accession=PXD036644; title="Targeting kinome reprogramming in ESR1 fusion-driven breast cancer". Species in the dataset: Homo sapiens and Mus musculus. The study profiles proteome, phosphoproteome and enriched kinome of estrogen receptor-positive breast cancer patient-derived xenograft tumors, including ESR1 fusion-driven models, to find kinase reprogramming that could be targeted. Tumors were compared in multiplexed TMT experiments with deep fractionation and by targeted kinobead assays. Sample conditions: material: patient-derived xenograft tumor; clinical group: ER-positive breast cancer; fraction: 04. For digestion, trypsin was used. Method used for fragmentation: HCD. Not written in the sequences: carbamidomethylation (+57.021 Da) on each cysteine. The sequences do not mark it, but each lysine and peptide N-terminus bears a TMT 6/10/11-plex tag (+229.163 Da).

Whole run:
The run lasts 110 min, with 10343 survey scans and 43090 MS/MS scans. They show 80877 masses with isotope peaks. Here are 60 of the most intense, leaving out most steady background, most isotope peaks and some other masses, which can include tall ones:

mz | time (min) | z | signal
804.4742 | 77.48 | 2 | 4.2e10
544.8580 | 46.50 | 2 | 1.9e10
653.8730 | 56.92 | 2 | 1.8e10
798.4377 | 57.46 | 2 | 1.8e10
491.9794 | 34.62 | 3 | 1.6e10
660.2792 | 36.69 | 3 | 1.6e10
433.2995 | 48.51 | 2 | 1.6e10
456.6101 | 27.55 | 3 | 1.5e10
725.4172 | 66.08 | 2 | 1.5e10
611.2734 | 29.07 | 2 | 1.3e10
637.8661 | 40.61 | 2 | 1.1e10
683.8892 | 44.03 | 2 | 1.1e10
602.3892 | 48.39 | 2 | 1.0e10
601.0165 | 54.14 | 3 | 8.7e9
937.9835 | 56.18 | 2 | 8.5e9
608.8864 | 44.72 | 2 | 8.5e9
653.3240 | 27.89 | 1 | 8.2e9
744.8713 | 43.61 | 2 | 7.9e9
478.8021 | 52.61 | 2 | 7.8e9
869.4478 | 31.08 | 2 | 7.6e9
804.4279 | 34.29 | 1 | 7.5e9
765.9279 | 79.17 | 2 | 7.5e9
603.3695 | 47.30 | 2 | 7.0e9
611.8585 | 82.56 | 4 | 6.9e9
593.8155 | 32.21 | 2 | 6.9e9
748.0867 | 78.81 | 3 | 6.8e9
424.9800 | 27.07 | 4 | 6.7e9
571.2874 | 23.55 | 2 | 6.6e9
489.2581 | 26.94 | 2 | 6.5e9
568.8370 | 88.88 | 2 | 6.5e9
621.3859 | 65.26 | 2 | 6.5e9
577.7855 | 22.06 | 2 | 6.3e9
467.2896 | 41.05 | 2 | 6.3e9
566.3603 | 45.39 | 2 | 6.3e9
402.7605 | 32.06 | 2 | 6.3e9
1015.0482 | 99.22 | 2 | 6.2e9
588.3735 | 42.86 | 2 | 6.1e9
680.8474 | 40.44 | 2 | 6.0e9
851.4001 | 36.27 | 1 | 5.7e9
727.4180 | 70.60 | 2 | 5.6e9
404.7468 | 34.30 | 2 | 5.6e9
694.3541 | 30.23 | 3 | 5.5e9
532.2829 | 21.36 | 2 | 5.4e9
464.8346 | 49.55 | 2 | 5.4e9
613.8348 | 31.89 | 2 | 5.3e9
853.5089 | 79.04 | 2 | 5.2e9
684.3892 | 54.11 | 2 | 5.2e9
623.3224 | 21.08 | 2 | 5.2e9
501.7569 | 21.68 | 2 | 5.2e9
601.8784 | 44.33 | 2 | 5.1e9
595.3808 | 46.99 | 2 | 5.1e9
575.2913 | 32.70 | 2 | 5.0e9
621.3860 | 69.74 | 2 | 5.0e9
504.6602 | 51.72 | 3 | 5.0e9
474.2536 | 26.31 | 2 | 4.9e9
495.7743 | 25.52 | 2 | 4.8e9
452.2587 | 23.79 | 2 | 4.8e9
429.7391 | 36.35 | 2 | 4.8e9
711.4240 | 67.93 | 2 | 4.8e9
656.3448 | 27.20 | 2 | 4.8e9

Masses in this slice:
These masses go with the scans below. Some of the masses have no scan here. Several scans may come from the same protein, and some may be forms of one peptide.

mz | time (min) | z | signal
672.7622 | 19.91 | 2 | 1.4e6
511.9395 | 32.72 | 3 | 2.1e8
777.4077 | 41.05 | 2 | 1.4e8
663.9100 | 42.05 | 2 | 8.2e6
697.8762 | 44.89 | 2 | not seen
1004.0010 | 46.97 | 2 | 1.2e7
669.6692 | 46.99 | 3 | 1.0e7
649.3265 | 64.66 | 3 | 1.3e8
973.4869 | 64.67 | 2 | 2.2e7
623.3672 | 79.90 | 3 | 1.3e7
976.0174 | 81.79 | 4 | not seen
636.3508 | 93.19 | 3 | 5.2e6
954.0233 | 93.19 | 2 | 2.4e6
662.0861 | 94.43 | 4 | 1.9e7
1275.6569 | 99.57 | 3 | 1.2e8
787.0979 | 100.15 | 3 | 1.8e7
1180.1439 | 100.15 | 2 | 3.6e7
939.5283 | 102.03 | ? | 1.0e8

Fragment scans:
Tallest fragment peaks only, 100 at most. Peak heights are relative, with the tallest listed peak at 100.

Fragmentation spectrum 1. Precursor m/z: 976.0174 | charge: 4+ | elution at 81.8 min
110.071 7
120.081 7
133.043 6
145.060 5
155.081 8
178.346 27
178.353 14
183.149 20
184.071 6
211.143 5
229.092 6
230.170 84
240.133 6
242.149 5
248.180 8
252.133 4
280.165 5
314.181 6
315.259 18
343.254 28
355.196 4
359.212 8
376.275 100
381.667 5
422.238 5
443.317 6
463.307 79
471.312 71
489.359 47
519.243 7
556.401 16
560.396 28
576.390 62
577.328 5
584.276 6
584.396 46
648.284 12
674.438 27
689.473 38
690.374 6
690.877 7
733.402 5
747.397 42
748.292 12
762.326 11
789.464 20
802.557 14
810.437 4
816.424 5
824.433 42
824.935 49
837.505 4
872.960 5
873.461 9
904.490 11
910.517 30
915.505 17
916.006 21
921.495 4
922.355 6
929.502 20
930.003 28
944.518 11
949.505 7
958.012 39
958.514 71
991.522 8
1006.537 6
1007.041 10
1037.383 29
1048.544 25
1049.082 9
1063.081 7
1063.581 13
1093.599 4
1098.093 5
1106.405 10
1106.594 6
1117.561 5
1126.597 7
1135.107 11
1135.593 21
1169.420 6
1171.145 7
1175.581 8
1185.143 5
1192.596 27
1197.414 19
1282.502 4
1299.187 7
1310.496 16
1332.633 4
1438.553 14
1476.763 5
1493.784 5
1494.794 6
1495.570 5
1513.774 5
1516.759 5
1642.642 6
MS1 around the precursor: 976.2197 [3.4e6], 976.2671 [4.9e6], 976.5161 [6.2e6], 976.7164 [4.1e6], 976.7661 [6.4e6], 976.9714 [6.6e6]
Peaks accounted for: 376.275 = y1, 230.170 = whole tag, 471.312 = b2, 958.514 = b16^2+ M+1, 824.935 = b13^2+ M+1, 489.359 = y2, 584.396 = b3, 747.397 = b11^2+, 824.433 = b13^2+, 958.012 = b16^2+, 910.517 = b6, 560.396 = y3, 343.254 = b1, 930.003 = b15^2+ M+1, 1192.596 = y10, 674.438 = y4, 1048.544 = y8, 929.502 = b15^2+, 183.149 = internal IP-CO, 789.464 = y5, 315.259 = a1, 556.401 = a3, 1063.581 = b18^2+ M+1, 1135.107 = b20^2+, 904.490 = y6, 1007.041 = b17^2+ M+1, 873.461 = b14^2+ M+1, 155.081 = internal PG, 1175.581 = y10-NH3, 991.522 = y7, 690.877 = b10^2+ M+1, 949.505 = b16-NH3^2+, 1126.597 = b20-NH3^2+, 1063.081 = b18^2+, 1006.537 = b17^2+, 1494.794 = b11 M+1, 690.374 = b10^2+, 443.317 = a2, 229.092 = internal GGGG, 1106.594 = b19^2+, 145.060 = internal SG, 1098.093 = b19-NH3^2+, 872.960 = b14^2+, 242.149 = internal QI, 577.328 = b8^2+, 1493.784 = b11, 211.143 = internal IP, 422.238 = internal PGPLG, 1117.561 = y9-H2O, 355.196 = internal GPIS, 252.133 = internal PGP
Suggested sequence: IQIPNDSRPENPGPLGPISGVGGGGLGSGSDDNALK
Certainty: 99%
Not ruled out: n/a
Source protein: WD repeat-containing protein 81 (WDR81, Q562E7, Homo sapiens)

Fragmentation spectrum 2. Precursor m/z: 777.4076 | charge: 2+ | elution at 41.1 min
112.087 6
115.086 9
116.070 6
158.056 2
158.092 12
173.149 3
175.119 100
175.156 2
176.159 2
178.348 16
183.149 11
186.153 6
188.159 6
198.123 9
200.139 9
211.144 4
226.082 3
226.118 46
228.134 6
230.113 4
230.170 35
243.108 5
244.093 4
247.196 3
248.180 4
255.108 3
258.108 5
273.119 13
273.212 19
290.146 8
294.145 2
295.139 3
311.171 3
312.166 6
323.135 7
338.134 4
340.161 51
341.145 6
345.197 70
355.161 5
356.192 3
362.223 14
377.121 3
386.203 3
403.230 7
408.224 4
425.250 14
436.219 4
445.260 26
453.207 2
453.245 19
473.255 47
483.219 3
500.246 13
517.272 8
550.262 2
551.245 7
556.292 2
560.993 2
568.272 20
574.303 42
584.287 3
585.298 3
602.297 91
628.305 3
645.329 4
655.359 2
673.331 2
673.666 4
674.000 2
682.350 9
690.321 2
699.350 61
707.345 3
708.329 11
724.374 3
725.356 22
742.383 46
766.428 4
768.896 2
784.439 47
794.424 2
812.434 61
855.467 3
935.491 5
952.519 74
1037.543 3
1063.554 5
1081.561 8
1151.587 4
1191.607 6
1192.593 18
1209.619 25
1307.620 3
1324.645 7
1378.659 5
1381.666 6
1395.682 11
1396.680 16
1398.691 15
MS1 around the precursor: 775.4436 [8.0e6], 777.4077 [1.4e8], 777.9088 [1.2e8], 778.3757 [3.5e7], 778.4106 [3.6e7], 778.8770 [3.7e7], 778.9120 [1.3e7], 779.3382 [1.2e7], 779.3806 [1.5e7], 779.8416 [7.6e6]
Peaks accounted for: 175.119 = y1, 602.297 = b3, 952.519 = y8, 345.197 = b1, 812.434 = b5, 699.350 = b4, 340.161 = internal PQN, 784.439 = a5, 473.255 = b2, 226.118 = internal PQ, 742.383 = y6, 574.303 = a3, 230.170 = whole tag, 445.260 = a2, 1209.619 = y10, 725.356 = y6-NH3, 568.272 = internal PQNID, 453.245 = internal IPQN, 1192.593 = y10-NH3, 273.119 = y2-NH3, 500.246 = y4-NH3, 158.092 = y1-NH3, 183.149 = internal PI-CO, 198.123 = internal PQ-CO, 200.139 = internal NI-CO, 517.272 = y4, 1081.561 = y9, 290.146 = y2, 403.230 = y3, 1191.607 = y10-H2O, 228.134 = internal NI, 112.087 = imm R-NH3, 258.108 = internal QE, 243.108 = internal QN, 935.491 = y8-NH3, 1063.554 = y9-H2O, 355.161 = internal QEP, 211.144 = internal PI, 645.329 = y5, 1151.587 = b8, 230.113 = internal QE-CO, 584.287 = b3-H2O, 1037.543 = b7, 386.203 = y3-NH3, 628.305 = y5-NH3, 855.467 = y7, 356.192 = internal QNI, 724.374 = y6-H2O, 768.896 = prec-NH3^2+, 794.424 = b5-H2O
Suggested sequence: DQEPIPQNIDR
Certainty: 99%
Not ruled out: n/a
Source protein: Microtubule-actin cross-linking factor 1, isoforms 1/2/3/4/5 (MACF1, Q9UPN3, Homo sapiens)

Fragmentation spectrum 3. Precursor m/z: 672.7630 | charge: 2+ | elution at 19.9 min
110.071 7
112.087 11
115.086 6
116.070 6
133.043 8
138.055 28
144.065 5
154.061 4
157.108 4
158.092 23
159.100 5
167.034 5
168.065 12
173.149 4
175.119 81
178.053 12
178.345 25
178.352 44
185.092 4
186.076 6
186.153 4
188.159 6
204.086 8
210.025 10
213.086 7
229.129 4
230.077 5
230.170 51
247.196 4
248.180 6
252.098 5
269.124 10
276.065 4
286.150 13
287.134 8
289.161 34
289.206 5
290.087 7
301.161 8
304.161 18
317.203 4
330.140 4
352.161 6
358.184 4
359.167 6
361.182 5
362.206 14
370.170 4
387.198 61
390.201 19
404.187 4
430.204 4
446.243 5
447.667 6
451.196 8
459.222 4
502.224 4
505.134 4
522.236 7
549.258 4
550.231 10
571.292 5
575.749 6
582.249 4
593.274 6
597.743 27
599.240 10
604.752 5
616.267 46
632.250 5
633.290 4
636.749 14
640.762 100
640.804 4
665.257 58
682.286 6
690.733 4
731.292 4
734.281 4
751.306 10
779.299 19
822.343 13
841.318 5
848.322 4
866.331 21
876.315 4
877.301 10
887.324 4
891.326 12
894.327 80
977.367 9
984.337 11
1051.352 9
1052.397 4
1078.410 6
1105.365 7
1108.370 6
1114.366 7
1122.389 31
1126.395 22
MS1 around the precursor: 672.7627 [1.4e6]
Peaks accounted for: 640.762 = prec-CH4SO^2+, 175.119 = y1, 894.327 = b5, 387.198 = y3-CH4SO, 665.257 = b3, 230.170 = whole tag, 616.267 = y5-CH4SO, 158.092 = y1-NH3, 866.331 = a5, 779.299 = b4, 390.201 = b1, 304.161 = y2, 362.206 = a1, 286.150 = y2-H2O, 891.326 = y7-CH4SO, 112.087 = imm R-NH3, 550.231 = b2, 877.301 = b5-NH3, 751.306 = a4, 977.367 = b6-CH4SO, 133.043 = imm C(cam), 451.196 = y3, 287.134 = y2-NH3, 522.236 = a2, 876.315 = b5-H2O, 731.292 = y6-CH4SO, 505.134 = internal CDND, 157.108 = y1-H2O, 502.224 = y4-CH4SO
Suggested sequence: CCDNDM[+15.9949]ER
Certainty: 99%
Not ruled out: n/a
Source protein: E3 ubiquitin-protein ligase listerin (LTN1, O94822, Homo sapiens)

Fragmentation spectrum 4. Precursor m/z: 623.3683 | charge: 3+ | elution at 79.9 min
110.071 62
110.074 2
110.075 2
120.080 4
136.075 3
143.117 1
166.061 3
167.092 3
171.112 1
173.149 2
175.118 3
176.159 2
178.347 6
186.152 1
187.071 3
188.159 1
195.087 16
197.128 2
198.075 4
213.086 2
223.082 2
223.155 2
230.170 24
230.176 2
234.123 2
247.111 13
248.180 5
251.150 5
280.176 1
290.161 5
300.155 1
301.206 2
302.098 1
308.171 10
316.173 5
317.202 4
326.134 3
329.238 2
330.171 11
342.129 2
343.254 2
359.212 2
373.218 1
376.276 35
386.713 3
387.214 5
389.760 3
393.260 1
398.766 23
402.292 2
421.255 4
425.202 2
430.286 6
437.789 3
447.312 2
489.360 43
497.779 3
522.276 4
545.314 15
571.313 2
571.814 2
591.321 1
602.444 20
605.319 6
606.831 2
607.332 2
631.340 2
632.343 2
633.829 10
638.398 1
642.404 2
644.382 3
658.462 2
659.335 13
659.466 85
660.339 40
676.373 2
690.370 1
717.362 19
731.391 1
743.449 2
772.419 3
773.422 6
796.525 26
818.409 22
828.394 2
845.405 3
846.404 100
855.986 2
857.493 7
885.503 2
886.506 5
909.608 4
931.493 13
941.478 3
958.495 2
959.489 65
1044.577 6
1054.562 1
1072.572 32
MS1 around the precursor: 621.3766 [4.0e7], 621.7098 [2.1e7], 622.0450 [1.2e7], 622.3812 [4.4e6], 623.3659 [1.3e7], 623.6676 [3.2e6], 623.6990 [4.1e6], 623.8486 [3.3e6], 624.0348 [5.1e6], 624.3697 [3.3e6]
Peaks accounted for: 846.404 = b6, 659.466 = y4, 959.489 = b7, 110.071 = imm H, 489.360 = y2, 660.339 = b4, 376.276 = y1, 1072.572 = b8, 796.525 = y5, 230.170 = whole tag, 398.766 = y5^2+, 818.409 = a6, 602.444 = y3, 717.362 = b5, 195.087 = internal HG, 545.314 = b3, 931.493 = a7, 308.171 = internal LHG, 633.829 = b10^2+, 605.319 = b9^2+, 430.286 = b2, 1044.577 = a8, 251.150 = internal LH, 317.202 = b1, 909.608 = y6, 421.255 = internal LLHG, 187.071 = internal GE, 167.092 = internal HG-CO, 941.478 = b7-H2O, 828.394 = b6-H2O, 223.155 = internal LH-CO, 632.343 = a4, 402.292 = a2, 302.098 = internal DGE, 690.370 = b11^2+, 143.117 = internal GI-CO, 1054.562 = b8-H2O, 171.112 = internal GI, 300.155 = internal GEL
Suggested sequence: SIDDGELLHGILK
Certainty: 99%
Not ruled out: n/a
Source protein: E3 ubiquitin-protein ligase listerin (LTN1, O94822, Homo sapiens)

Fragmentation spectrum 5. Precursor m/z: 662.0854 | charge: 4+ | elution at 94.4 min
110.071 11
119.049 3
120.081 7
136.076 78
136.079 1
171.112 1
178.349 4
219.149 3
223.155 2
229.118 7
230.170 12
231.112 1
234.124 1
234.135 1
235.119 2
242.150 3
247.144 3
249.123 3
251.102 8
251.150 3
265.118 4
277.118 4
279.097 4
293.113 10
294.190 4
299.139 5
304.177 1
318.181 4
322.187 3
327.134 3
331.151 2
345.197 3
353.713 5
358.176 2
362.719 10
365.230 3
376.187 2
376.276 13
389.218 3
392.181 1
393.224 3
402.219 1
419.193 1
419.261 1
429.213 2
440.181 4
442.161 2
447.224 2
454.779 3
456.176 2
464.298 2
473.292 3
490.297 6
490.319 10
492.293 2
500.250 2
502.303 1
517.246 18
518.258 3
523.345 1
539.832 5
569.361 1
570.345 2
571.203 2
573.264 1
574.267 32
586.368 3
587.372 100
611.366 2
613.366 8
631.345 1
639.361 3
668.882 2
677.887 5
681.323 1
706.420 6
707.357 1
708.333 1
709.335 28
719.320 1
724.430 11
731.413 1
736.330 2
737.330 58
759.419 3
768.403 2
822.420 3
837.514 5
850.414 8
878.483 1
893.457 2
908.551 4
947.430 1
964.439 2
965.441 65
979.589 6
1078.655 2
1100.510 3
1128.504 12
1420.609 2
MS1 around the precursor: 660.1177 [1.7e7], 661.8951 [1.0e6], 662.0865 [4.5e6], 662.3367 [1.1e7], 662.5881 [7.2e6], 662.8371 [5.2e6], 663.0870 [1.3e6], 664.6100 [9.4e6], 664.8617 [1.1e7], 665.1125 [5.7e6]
Peaks accounted for: 587.372 = y3, 136.076 = imm Y, 965.441 = b7, 737.330 = b5, 574.267 = b4, 709.335 = a5, 517.246 = b3, 376.276 = y1, 1128.504 = b8, 230.170 = whole tag, 724.430 = y4, 110.071 = imm H, 490.319 = y2, 362.719 = y4^2+, 293.113 = internal YE, 613.366 = y9^2+, 850.414 = b6, 251.102 = internal DY-CO, 120.081 = imm F, 229.118 = internal ID, 979.589 = y7, 706.420 = y4-H2O, 490.297 = y7^2+, 299.139 = internal YY-CO, 837.514 = y5, 677.887 = y10^2+, 539.832 = y8^2+, 908.551 = y6, 440.181 = internal YEF, 265.118 = internal YE-CO, 277.118 = internal EF, 294.190 = y3^2+, 318.181 = internal FVA, 279.097 = internal DY, 251.150 = internal LH, 219.149 = internal FV-CO, 759.419 = y11^2+, 393.224 = internal AALH, 242.150 = y4^3+, 473.292 = y2-NH3, 345.197 = b1, 389.218 = internal FVAA, 322.187 = internal ALH, 247.144 = internal FV, 454.779 = y6^2+, 249.123 = internal EF-CO, 1100.510 = a8, 327.134 = internal YY, 822.420 = a6, 235.119 = internal HP, 358.176 = internal EFV-H2O, 376.187 = internal EFV, 570.345 = y3-NH3, 223.155 = internal LH-CO, 571.203 = internal DYYE, 447.224 = internal EFVA, 456.176 = internal YYE, 668.882 = y10-H2O^2+, 442.161 = internal DYY, 1420.609 = b10, 1078.655 = y8, 171.112 = internal VA, 719.320 = b5-H2O, 569.361 = y3-H2O, 947.430 = b7-H2O, 392.181 = internal YID, 419.261 = y5^2+, 402.219 = b2
Suggested sequence: DGDGYIDYYEFVAALHPNK
Certainty: 99%
Not ruled out: n/a
Source protein: Microtubule-actin cross-linking factor 1, isoforms 1/2/3/4/5 (MACF1, Q9UPN3, Homo sapiens) (or a close relative)

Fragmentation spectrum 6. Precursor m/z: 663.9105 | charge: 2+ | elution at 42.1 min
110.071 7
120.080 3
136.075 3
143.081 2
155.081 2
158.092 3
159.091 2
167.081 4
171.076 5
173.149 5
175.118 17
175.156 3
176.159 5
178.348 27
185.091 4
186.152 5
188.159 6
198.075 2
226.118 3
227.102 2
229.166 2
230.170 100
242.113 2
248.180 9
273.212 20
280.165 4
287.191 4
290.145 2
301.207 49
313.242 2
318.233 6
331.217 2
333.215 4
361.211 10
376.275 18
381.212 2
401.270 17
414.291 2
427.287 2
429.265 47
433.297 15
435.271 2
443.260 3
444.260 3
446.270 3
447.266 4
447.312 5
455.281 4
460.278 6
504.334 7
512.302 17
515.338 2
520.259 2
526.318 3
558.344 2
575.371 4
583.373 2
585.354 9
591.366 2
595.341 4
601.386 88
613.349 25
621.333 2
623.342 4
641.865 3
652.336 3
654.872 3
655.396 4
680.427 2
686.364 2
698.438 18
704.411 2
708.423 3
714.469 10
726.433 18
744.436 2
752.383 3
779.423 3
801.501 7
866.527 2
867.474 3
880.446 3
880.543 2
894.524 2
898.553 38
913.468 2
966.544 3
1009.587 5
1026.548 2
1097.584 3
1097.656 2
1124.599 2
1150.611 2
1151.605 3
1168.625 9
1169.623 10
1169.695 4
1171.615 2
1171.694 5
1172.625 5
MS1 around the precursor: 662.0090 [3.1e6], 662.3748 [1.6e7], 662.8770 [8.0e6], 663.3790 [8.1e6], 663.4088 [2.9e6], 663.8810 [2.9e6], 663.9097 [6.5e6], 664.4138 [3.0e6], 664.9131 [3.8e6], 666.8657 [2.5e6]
Peaks accounted for: 230.170 = whole tag, 601.386 = y4, 301.207 = b1, 429.265 = b2, 898.553 = y7, 613.349 = b4, 273.212 = a1, 698.438 = a5, 376.275 = y1, 726.433 = b5, 401.270 = a2, 433.297 = y2, 714.469 = y5, 585.354 = a4, 801.501 = y6, 504.334 = y3, 1009.587 = y8-NH3, 185.091 = internal PS, 655.396 = prec-NH3^2+, 595.341 = b4-H2O, 167.081 = internal PS-H2O, 226.118 = internal QP, 708.423 = b5-H2O, 526.318 = b3, 880.543 = y7-H2O, 866.527 = a7, 894.524 = b7, 583.373 = y4-H2O
Suggested sequence: AQPSLPAGK
Certainty: 99%
Not ruled out: n/a
Source protein: PH and SEC7 domain-containing protein 4 (PSD4, Q8NDX1, Homo sapiens)

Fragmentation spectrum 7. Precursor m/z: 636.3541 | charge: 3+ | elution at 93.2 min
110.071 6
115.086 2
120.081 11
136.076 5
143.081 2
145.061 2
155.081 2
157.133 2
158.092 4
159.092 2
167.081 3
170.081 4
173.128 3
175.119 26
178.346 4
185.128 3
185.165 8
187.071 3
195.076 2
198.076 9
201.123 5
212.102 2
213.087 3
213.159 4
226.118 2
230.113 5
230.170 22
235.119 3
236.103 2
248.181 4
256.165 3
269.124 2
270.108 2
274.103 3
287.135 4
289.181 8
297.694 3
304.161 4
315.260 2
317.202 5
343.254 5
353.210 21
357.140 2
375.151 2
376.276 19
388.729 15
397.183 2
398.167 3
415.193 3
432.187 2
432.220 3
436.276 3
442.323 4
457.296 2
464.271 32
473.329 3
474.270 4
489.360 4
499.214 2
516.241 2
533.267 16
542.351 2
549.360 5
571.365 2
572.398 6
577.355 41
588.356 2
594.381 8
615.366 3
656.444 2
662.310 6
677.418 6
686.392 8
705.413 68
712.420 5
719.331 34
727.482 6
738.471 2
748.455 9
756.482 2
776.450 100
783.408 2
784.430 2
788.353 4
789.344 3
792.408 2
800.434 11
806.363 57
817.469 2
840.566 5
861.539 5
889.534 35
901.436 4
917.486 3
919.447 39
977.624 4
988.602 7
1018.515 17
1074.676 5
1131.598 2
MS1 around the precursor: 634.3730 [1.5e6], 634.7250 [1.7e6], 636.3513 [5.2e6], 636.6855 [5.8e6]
Peaks accounted for: 776.450 = b5, 705.413 = b4, 806.363 = y7, 577.355 = b3, 919.447 = y8, 889.534 = b6, 719.331 = y6, 464.271 = b2, 175.119 = y1, 230.170 = whole tag, 1018.515 = y9, 533.267 = y4, 120.081 = imm F, 748.455 = a5, 185.165 = internal LV-CO, 988.602 = b7, 677.418 = a4, 662.310 = y5, 317.202 = b1, 201.123 = internal LS, 549.360 = a3, 230.113 = internal TQ, 861.539 = a6, 788.353 = y7-H2O, 158.092 = y1-NH3, 213.159 = internal LV, 287.135 = y2-NH3, 304.161 = y2, 901.436 = y8-H2O, 274.103 = internal SGE, 432.220 = y3, 187.071 = internal GE, 436.276 = a2, 415.193 = y3-NH3, 173.128 = internal LS-CO, 789.344 = y7-NH3, 185.128 = internal AL, 516.241 = y4-NH3, 212.102 = internal TQ-H2O, 1131.598 = y10, 375.151 = internal SGET, 157.133 = internal AL-CO, 145.061 = internal SG
Suggested sequence: SFLQALVLSGETQER
Certainty: 99%
Not ruled out: n/a
Source protein: PH and SEC7 domain-containing protein 4 (PSD4, Q8NDX1, Homo sapiens)

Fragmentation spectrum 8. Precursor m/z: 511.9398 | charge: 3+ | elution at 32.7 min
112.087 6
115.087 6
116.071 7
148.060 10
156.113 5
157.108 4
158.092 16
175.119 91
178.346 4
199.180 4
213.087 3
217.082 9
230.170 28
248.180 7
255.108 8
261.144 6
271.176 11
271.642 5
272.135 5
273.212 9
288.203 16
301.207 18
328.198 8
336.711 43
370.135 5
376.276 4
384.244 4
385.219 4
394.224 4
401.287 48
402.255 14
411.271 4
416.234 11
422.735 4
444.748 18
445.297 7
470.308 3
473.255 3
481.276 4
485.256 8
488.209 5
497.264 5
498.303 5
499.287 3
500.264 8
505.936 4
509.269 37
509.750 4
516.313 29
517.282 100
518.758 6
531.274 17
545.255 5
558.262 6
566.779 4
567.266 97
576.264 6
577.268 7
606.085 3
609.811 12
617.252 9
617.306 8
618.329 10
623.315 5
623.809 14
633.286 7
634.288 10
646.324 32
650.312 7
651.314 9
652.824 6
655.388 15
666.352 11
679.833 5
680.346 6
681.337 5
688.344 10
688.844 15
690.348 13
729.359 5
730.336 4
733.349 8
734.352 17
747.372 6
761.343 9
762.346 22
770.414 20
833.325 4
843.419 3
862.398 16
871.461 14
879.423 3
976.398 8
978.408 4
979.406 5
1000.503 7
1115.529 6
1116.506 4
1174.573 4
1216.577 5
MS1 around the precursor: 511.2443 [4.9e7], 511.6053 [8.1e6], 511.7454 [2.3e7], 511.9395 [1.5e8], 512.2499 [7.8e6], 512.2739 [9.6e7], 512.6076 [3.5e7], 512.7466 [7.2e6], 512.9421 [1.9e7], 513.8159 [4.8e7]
Peaks accounted for: 517.282 = b3, 567.266 = b8^2+, 175.119 = y1, 401.287 = y3, 336.711 = y5^2+, 509.269 = y8^2+, 646.324 = b4, 516.313 = y4, 230.170 = whole tag, 770.414 = y6-NH3, 444.748 = y7^2+, 301.207 = b1, 862.398 = b6, 288.203 = y2, 158.092 = y1-NH3, 655.388 = y5-NH3, 623.809 = b9^2+, 402.255 = b2, 871.461 = y7-NH3, 271.176 = y2-NH3, 618.329 = a4, 217.082 = internal TD, 273.212 = a1, 500.264 = y8-H2O^2+, 617.306 = y10^2+, 328.198 = y5-NH3^2+, 112.087 = imm R-NH3, 747.372 = b5, 558.262 = b8-H2O^2+, 680.346 = b10^2+, 272.135 = internal DR, 498.303 = y4-H2O, 488.209 = internal TDRD, 729.359 = b5-H2O, 1216.577 = y10-NH3, 1116.506 = b8-NH3, 384.244 = b2-H2O, 394.224 = y6^2+, 157.108 = y1-H2O, 385.219 = y6-H2O^2+, 509.750 = b7^2+, 566.779 = y9^2+, 505.936 = prec-H2O^3+, 499.287 = y4-NH3
Suggested sequence: ATDETDRDIIR
Certainty: 99%
Not ruled out: n/a
Source protein: Microtubule-actin cross-linking factor 1, isoforms 1/2/3/4/5 (MACF1, Q9UPN3, Homo sapiens)

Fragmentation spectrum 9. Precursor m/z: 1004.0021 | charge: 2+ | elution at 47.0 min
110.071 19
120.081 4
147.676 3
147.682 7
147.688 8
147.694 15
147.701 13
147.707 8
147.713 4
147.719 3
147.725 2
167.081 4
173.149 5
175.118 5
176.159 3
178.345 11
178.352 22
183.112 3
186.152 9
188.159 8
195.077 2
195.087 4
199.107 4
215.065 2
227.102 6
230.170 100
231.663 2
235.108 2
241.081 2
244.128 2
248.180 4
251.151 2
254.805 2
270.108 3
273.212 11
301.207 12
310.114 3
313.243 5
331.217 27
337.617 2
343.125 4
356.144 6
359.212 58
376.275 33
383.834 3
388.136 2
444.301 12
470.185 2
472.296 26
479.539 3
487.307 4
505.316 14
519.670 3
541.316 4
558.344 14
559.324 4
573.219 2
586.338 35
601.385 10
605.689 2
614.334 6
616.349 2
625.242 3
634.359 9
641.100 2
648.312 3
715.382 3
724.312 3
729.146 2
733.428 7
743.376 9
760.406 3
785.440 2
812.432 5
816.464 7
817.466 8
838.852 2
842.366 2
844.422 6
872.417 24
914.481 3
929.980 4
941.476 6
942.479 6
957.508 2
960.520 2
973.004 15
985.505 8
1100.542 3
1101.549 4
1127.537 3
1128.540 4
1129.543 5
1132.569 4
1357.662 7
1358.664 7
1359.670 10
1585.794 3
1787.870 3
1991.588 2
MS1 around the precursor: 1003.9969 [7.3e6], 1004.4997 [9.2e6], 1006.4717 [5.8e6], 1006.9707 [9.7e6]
Peaks accounted for: 230.170 = whole tag, 359.212 = b1, 586.338 = b3, 376.275 = y1, 331.217 = a1, 472.296 = b2, 558.344 = a3, 505.316 = y2, 444.301 = a2, 1359.670 = y10-CH4SO M+2, 634.359 = y3, 733.428 = y4, 1358.664 = y10-CH4SO M+1, 1357.662 = y10-CH4SO, 816.464 = y5-CH4SO, 356.144 = internal PEE, 942.479 = b6 M+1, 941.476 = b6, 1129.543 = b8 M+2, 812.432 = b5, 1128.540 = b8 M+1, 487.307 = y2-H2O, 1127.537 = b8, 470.185 = internal NPEE, 616.349 = y3-H2O
Suggested sequence: ELNPEEGEM[+15.9949]VEEK
Certainty: 99%
Not ruled out: n/a
Source protein: Microtubule-actin cross-linking factor 1, isoforms 1/2/3/4/5 (MACF1, Q9UPN3, Homo sapiens)

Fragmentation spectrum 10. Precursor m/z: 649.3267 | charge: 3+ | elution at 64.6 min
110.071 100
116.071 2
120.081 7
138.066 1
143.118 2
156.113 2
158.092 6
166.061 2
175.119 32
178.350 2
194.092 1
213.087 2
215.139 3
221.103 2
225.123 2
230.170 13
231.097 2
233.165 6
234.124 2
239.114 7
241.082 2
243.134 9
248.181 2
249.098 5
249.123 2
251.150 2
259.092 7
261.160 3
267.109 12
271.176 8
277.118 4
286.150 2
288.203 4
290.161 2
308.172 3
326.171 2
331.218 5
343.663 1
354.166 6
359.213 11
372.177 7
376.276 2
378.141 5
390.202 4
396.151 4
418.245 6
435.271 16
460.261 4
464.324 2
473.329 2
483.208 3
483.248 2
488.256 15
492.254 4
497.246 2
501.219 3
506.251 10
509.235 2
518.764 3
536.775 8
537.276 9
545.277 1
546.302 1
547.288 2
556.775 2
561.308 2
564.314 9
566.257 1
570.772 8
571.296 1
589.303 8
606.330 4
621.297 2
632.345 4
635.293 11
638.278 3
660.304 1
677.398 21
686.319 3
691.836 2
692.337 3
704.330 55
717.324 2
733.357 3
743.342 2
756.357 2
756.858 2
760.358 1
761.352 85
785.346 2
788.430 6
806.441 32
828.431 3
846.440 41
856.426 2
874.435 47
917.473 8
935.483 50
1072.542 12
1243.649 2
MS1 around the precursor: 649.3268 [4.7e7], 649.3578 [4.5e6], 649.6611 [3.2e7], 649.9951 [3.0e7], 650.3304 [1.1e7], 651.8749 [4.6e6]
Peaks accounted for: 110.071 = imm H, 761.352 = b5, 704.330 = b4, 935.483 = y7, 874.435 = b6, 846.440 = a6, 806.441 = y6, 175.119 = y1, 677.398 = y5, 435.271 = y3, 488.256 = b2, 230.170 = whole tag, 267.109 = internal HE, 1072.542 = y8, 359.213 = b1, 635.293 = b9^2+, 506.251 = b7^2+, 537.276 = y8^2+ M+1, 564.314 = y4, 243.134 = internal EL, 570.772 = b8^2+, 536.775 = y8^2+, 271.176 = y2-NH3, 917.473 = y7-H2O, 589.303 = b3, 239.114 = internal HE-CO, 120.081 = imm F, 372.177 = internal EEL, 259.092 = internal EE, 354.166 = internal EEL-H2O, 233.165 = internal FI-CO, 418.245 = y3-NH3, 158.092 = y1-NH3, 788.430 = y6-H2O, 378.141 = internal HEE-H2O, 249.098 = internal HE-H2O, 331.218 = a1, 390.202 = internal LEF, 288.203 = y2, 460.261 = a2, 396.151 = internal HEE, 277.118 = internal EF, 686.319 = b4-H2O, 308.172 = internal GLH, 692.337 = b10^2+ M+1, 501.219 = internal EELE, 261.160 = internal FI, 733.357 = a5, 215.139 = internal EL-CO, 756.858 = b11^2+ M+1, 251.150 = internal LH, 509.235 = internal LHEE, 743.342 = b5-H2O, 497.246 = b7-H2O^2+, 241.082 = internal EE-H2O, 561.308 = a3, 691.836 = b10^2+, 225.123 = internal EL-H2O, 231.097 = internal ET, 856.426 = b6-H2O, 756.357 = b11^2+, 249.123 = internal EF-CO, 213.087 = internal ET-H2O, 547.288 = y4-NH3, 546.302 = y4-H2O, 571.296 = b3-H2O
Suggested sequence: EETDGLHEELEFIR
Certainty: 99%
Not ruled out: n/a
Source protein: Microtubule-actin cross-linking factor 1, isoforms 1/2/3/4/5 (MACF1, Q9UPN3, Homo sapiens)

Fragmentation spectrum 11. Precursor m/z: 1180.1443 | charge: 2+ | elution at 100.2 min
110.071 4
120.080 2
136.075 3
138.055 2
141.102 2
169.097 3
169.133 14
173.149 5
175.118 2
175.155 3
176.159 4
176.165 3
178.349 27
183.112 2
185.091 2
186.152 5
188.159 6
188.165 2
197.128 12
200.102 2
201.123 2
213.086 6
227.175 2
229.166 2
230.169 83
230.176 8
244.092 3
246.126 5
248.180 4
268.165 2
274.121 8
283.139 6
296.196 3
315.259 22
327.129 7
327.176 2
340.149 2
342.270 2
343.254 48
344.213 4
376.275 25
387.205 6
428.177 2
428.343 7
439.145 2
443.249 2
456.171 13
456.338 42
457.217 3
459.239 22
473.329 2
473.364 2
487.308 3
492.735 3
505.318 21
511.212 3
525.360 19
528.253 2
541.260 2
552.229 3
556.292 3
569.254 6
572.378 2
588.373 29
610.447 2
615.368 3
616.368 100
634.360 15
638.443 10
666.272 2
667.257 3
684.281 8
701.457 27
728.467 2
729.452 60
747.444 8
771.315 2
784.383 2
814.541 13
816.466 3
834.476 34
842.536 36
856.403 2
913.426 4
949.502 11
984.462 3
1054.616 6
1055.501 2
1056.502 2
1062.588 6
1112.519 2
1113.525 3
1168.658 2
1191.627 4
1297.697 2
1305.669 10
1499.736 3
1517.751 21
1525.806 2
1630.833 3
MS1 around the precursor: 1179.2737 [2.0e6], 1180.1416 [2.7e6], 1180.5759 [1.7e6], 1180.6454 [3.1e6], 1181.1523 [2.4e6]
Peaks accounted for: 616.368 = b3, 230.169 = whole tag, 729.452 = b4, 343.254 = b1, 456.338 = b2, 842.536 = b5, 834.476 = y5, 588.373 = a3, 701.457 = a4, 376.275 = y1, 315.259 = a1, 505.318 = y2, 1517.751 = y11, 634.360 = y3, 814.541 = a5, 456.171 = internal PDNE, 949.502 = y6, 1305.669 = y9, 747.444 = y4, 274.121 = internal LC, 684.281 = internal PDNELD, 327.129 = internal PDN, 428.343 = a2, 387.205 = internal LCL, 1062.588 = y7, 569.254 = internal PDNEL, 1054.616 = b7, 213.086 = internal PD, 246.126 = internal LC-CO, 1191.627 = y8, 816.466 = y5-H2O, 487.308 = y2-H2O, 1630.833 = y12, 1499.736 = y11-H2O, 244.092 = internal NE, 201.123 = internal SL, 1297.697 = b9, 1525.806 = b11, 1168.658 = b8, 185.091 = internal PD-CO, 227.175 = internal LL, 183.112 = internal SL-H2O
Suggested sequence: LLCLLPDNELDSLEEK
Certainty: 99%
Not ruled out: n/a
Source protein: E3 ubiquitin-protein ligase listerin (LTN1, O94822, Homo sapiens)

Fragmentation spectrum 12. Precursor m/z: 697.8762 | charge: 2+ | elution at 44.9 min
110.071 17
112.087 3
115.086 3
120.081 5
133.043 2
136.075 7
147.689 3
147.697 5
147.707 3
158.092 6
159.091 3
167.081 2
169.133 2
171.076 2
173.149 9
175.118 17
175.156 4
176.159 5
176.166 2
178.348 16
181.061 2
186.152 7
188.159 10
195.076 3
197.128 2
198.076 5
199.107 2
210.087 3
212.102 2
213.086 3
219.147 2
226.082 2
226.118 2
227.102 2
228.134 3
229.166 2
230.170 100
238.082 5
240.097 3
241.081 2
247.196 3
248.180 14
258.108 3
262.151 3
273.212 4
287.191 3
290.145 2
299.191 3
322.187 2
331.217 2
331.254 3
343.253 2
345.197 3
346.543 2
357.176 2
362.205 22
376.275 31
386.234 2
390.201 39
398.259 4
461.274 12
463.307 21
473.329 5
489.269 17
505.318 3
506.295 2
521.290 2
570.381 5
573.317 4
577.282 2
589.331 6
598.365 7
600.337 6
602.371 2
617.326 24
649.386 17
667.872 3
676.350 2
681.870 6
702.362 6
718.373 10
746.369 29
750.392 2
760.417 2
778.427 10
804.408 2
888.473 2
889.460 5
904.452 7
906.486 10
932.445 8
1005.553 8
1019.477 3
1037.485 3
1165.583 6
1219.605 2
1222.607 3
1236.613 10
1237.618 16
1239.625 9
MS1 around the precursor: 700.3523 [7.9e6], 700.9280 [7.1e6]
Peaks accounted for: 230.170 = whole tag, 390.201 = b1, 376.275 = y1, 746.369 = b4, 617.326 = b3, 362.205 = a1, 463.307 = y2, 649.386 = y3, 489.269 = b2, 461.274 = a2, 906.486 = y5, 778.427 = y4, 718.373 = a4, 932.445 = b5, 1005.553 = y6, 904.452 = a5, 589.331 = a3, 889.460 = y5-NH3, 1019.477 = b6, 159.091 = imm W, 357.176 = internal VQE, 888.473 = y5-H2O, 133.043 = imm C(cam), 760.417 = y4-H2O
Suggested sequence: CVQEWSK
Certainty: 99%
Not ruled out: n/a
Source protein: E3 ubiquitin-protein ligase Topors (TOPORS, Q9NS56, Homo sapiens)

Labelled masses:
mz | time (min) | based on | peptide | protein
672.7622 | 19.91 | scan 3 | CCDNDM[+15.9949]ER | LTN1
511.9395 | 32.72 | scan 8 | ATDETDRDIIR | MACF1
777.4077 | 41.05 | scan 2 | DQEPIPQNIDR | MACF1
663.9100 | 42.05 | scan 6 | AQPSLPAGK | PSD4
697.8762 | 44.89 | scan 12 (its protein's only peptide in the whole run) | CVQEWSK | TOPORS (rests on one peptide)
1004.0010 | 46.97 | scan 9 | ELNPEEGEM[+15.9949]VEEK | MACF1
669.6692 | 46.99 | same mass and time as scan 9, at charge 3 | ELNPEEGEM[+15.9949]VEEK | MACF1
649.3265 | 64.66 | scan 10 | EETDGLHEELEFIR | MACF1
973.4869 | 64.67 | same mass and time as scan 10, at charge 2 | EETDGLHEELEFIR | MACF1
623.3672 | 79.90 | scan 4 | SIDDGELLHGILK | LTN1
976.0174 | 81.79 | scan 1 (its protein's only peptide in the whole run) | IQIPNDSRPENPGPLGPISGVGGGGLGSGSDDNALK | WDR81 (rests on one peptide)
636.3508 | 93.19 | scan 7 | SFLQALVLSGETQER | PSD4
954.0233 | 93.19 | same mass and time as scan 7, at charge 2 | SFLQALVLSGETQER | PSD4
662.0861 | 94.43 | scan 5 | DGDGYIDYYEFVAALHPNK | MACF1 (or a close relative)
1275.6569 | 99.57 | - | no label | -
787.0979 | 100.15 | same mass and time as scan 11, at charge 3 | LLCLLPDNELDSLEEK | LTN1
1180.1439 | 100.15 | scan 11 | LLCLLPDNELDSLEEK | LTN1
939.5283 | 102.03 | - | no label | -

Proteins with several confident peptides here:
- Scans 2, 5, 8, 9 and 10: 5 peptides of Microtubule-actin cross-linking factor 1, isoforms 1/2/3/4/5 (MACF1, Q9UPN3, Homo sapiens). These scans cover residues 5849-5861, 6052-6065, 6184-6194, 6905-6915 and 7092-7110 of its 7388 residues. 1 of the peptides could also come from a close relative.
- Scans 3, 4 and 11: 3 peptides of E3 ubiquitin-protein ligase listerin (LTN1, O94822, Homo sapiens). These scans cover residues 235-250, 691-698 and 1179-1191 of its 1766 residues.
- Scans 6 and 7: 2 peptides of PH and SEC7 domain-containing protein 4 (PSD4, Q8NDX1, Homo sapiens). These scans cover residues 641-655 and 753-761 of its 1056 residues.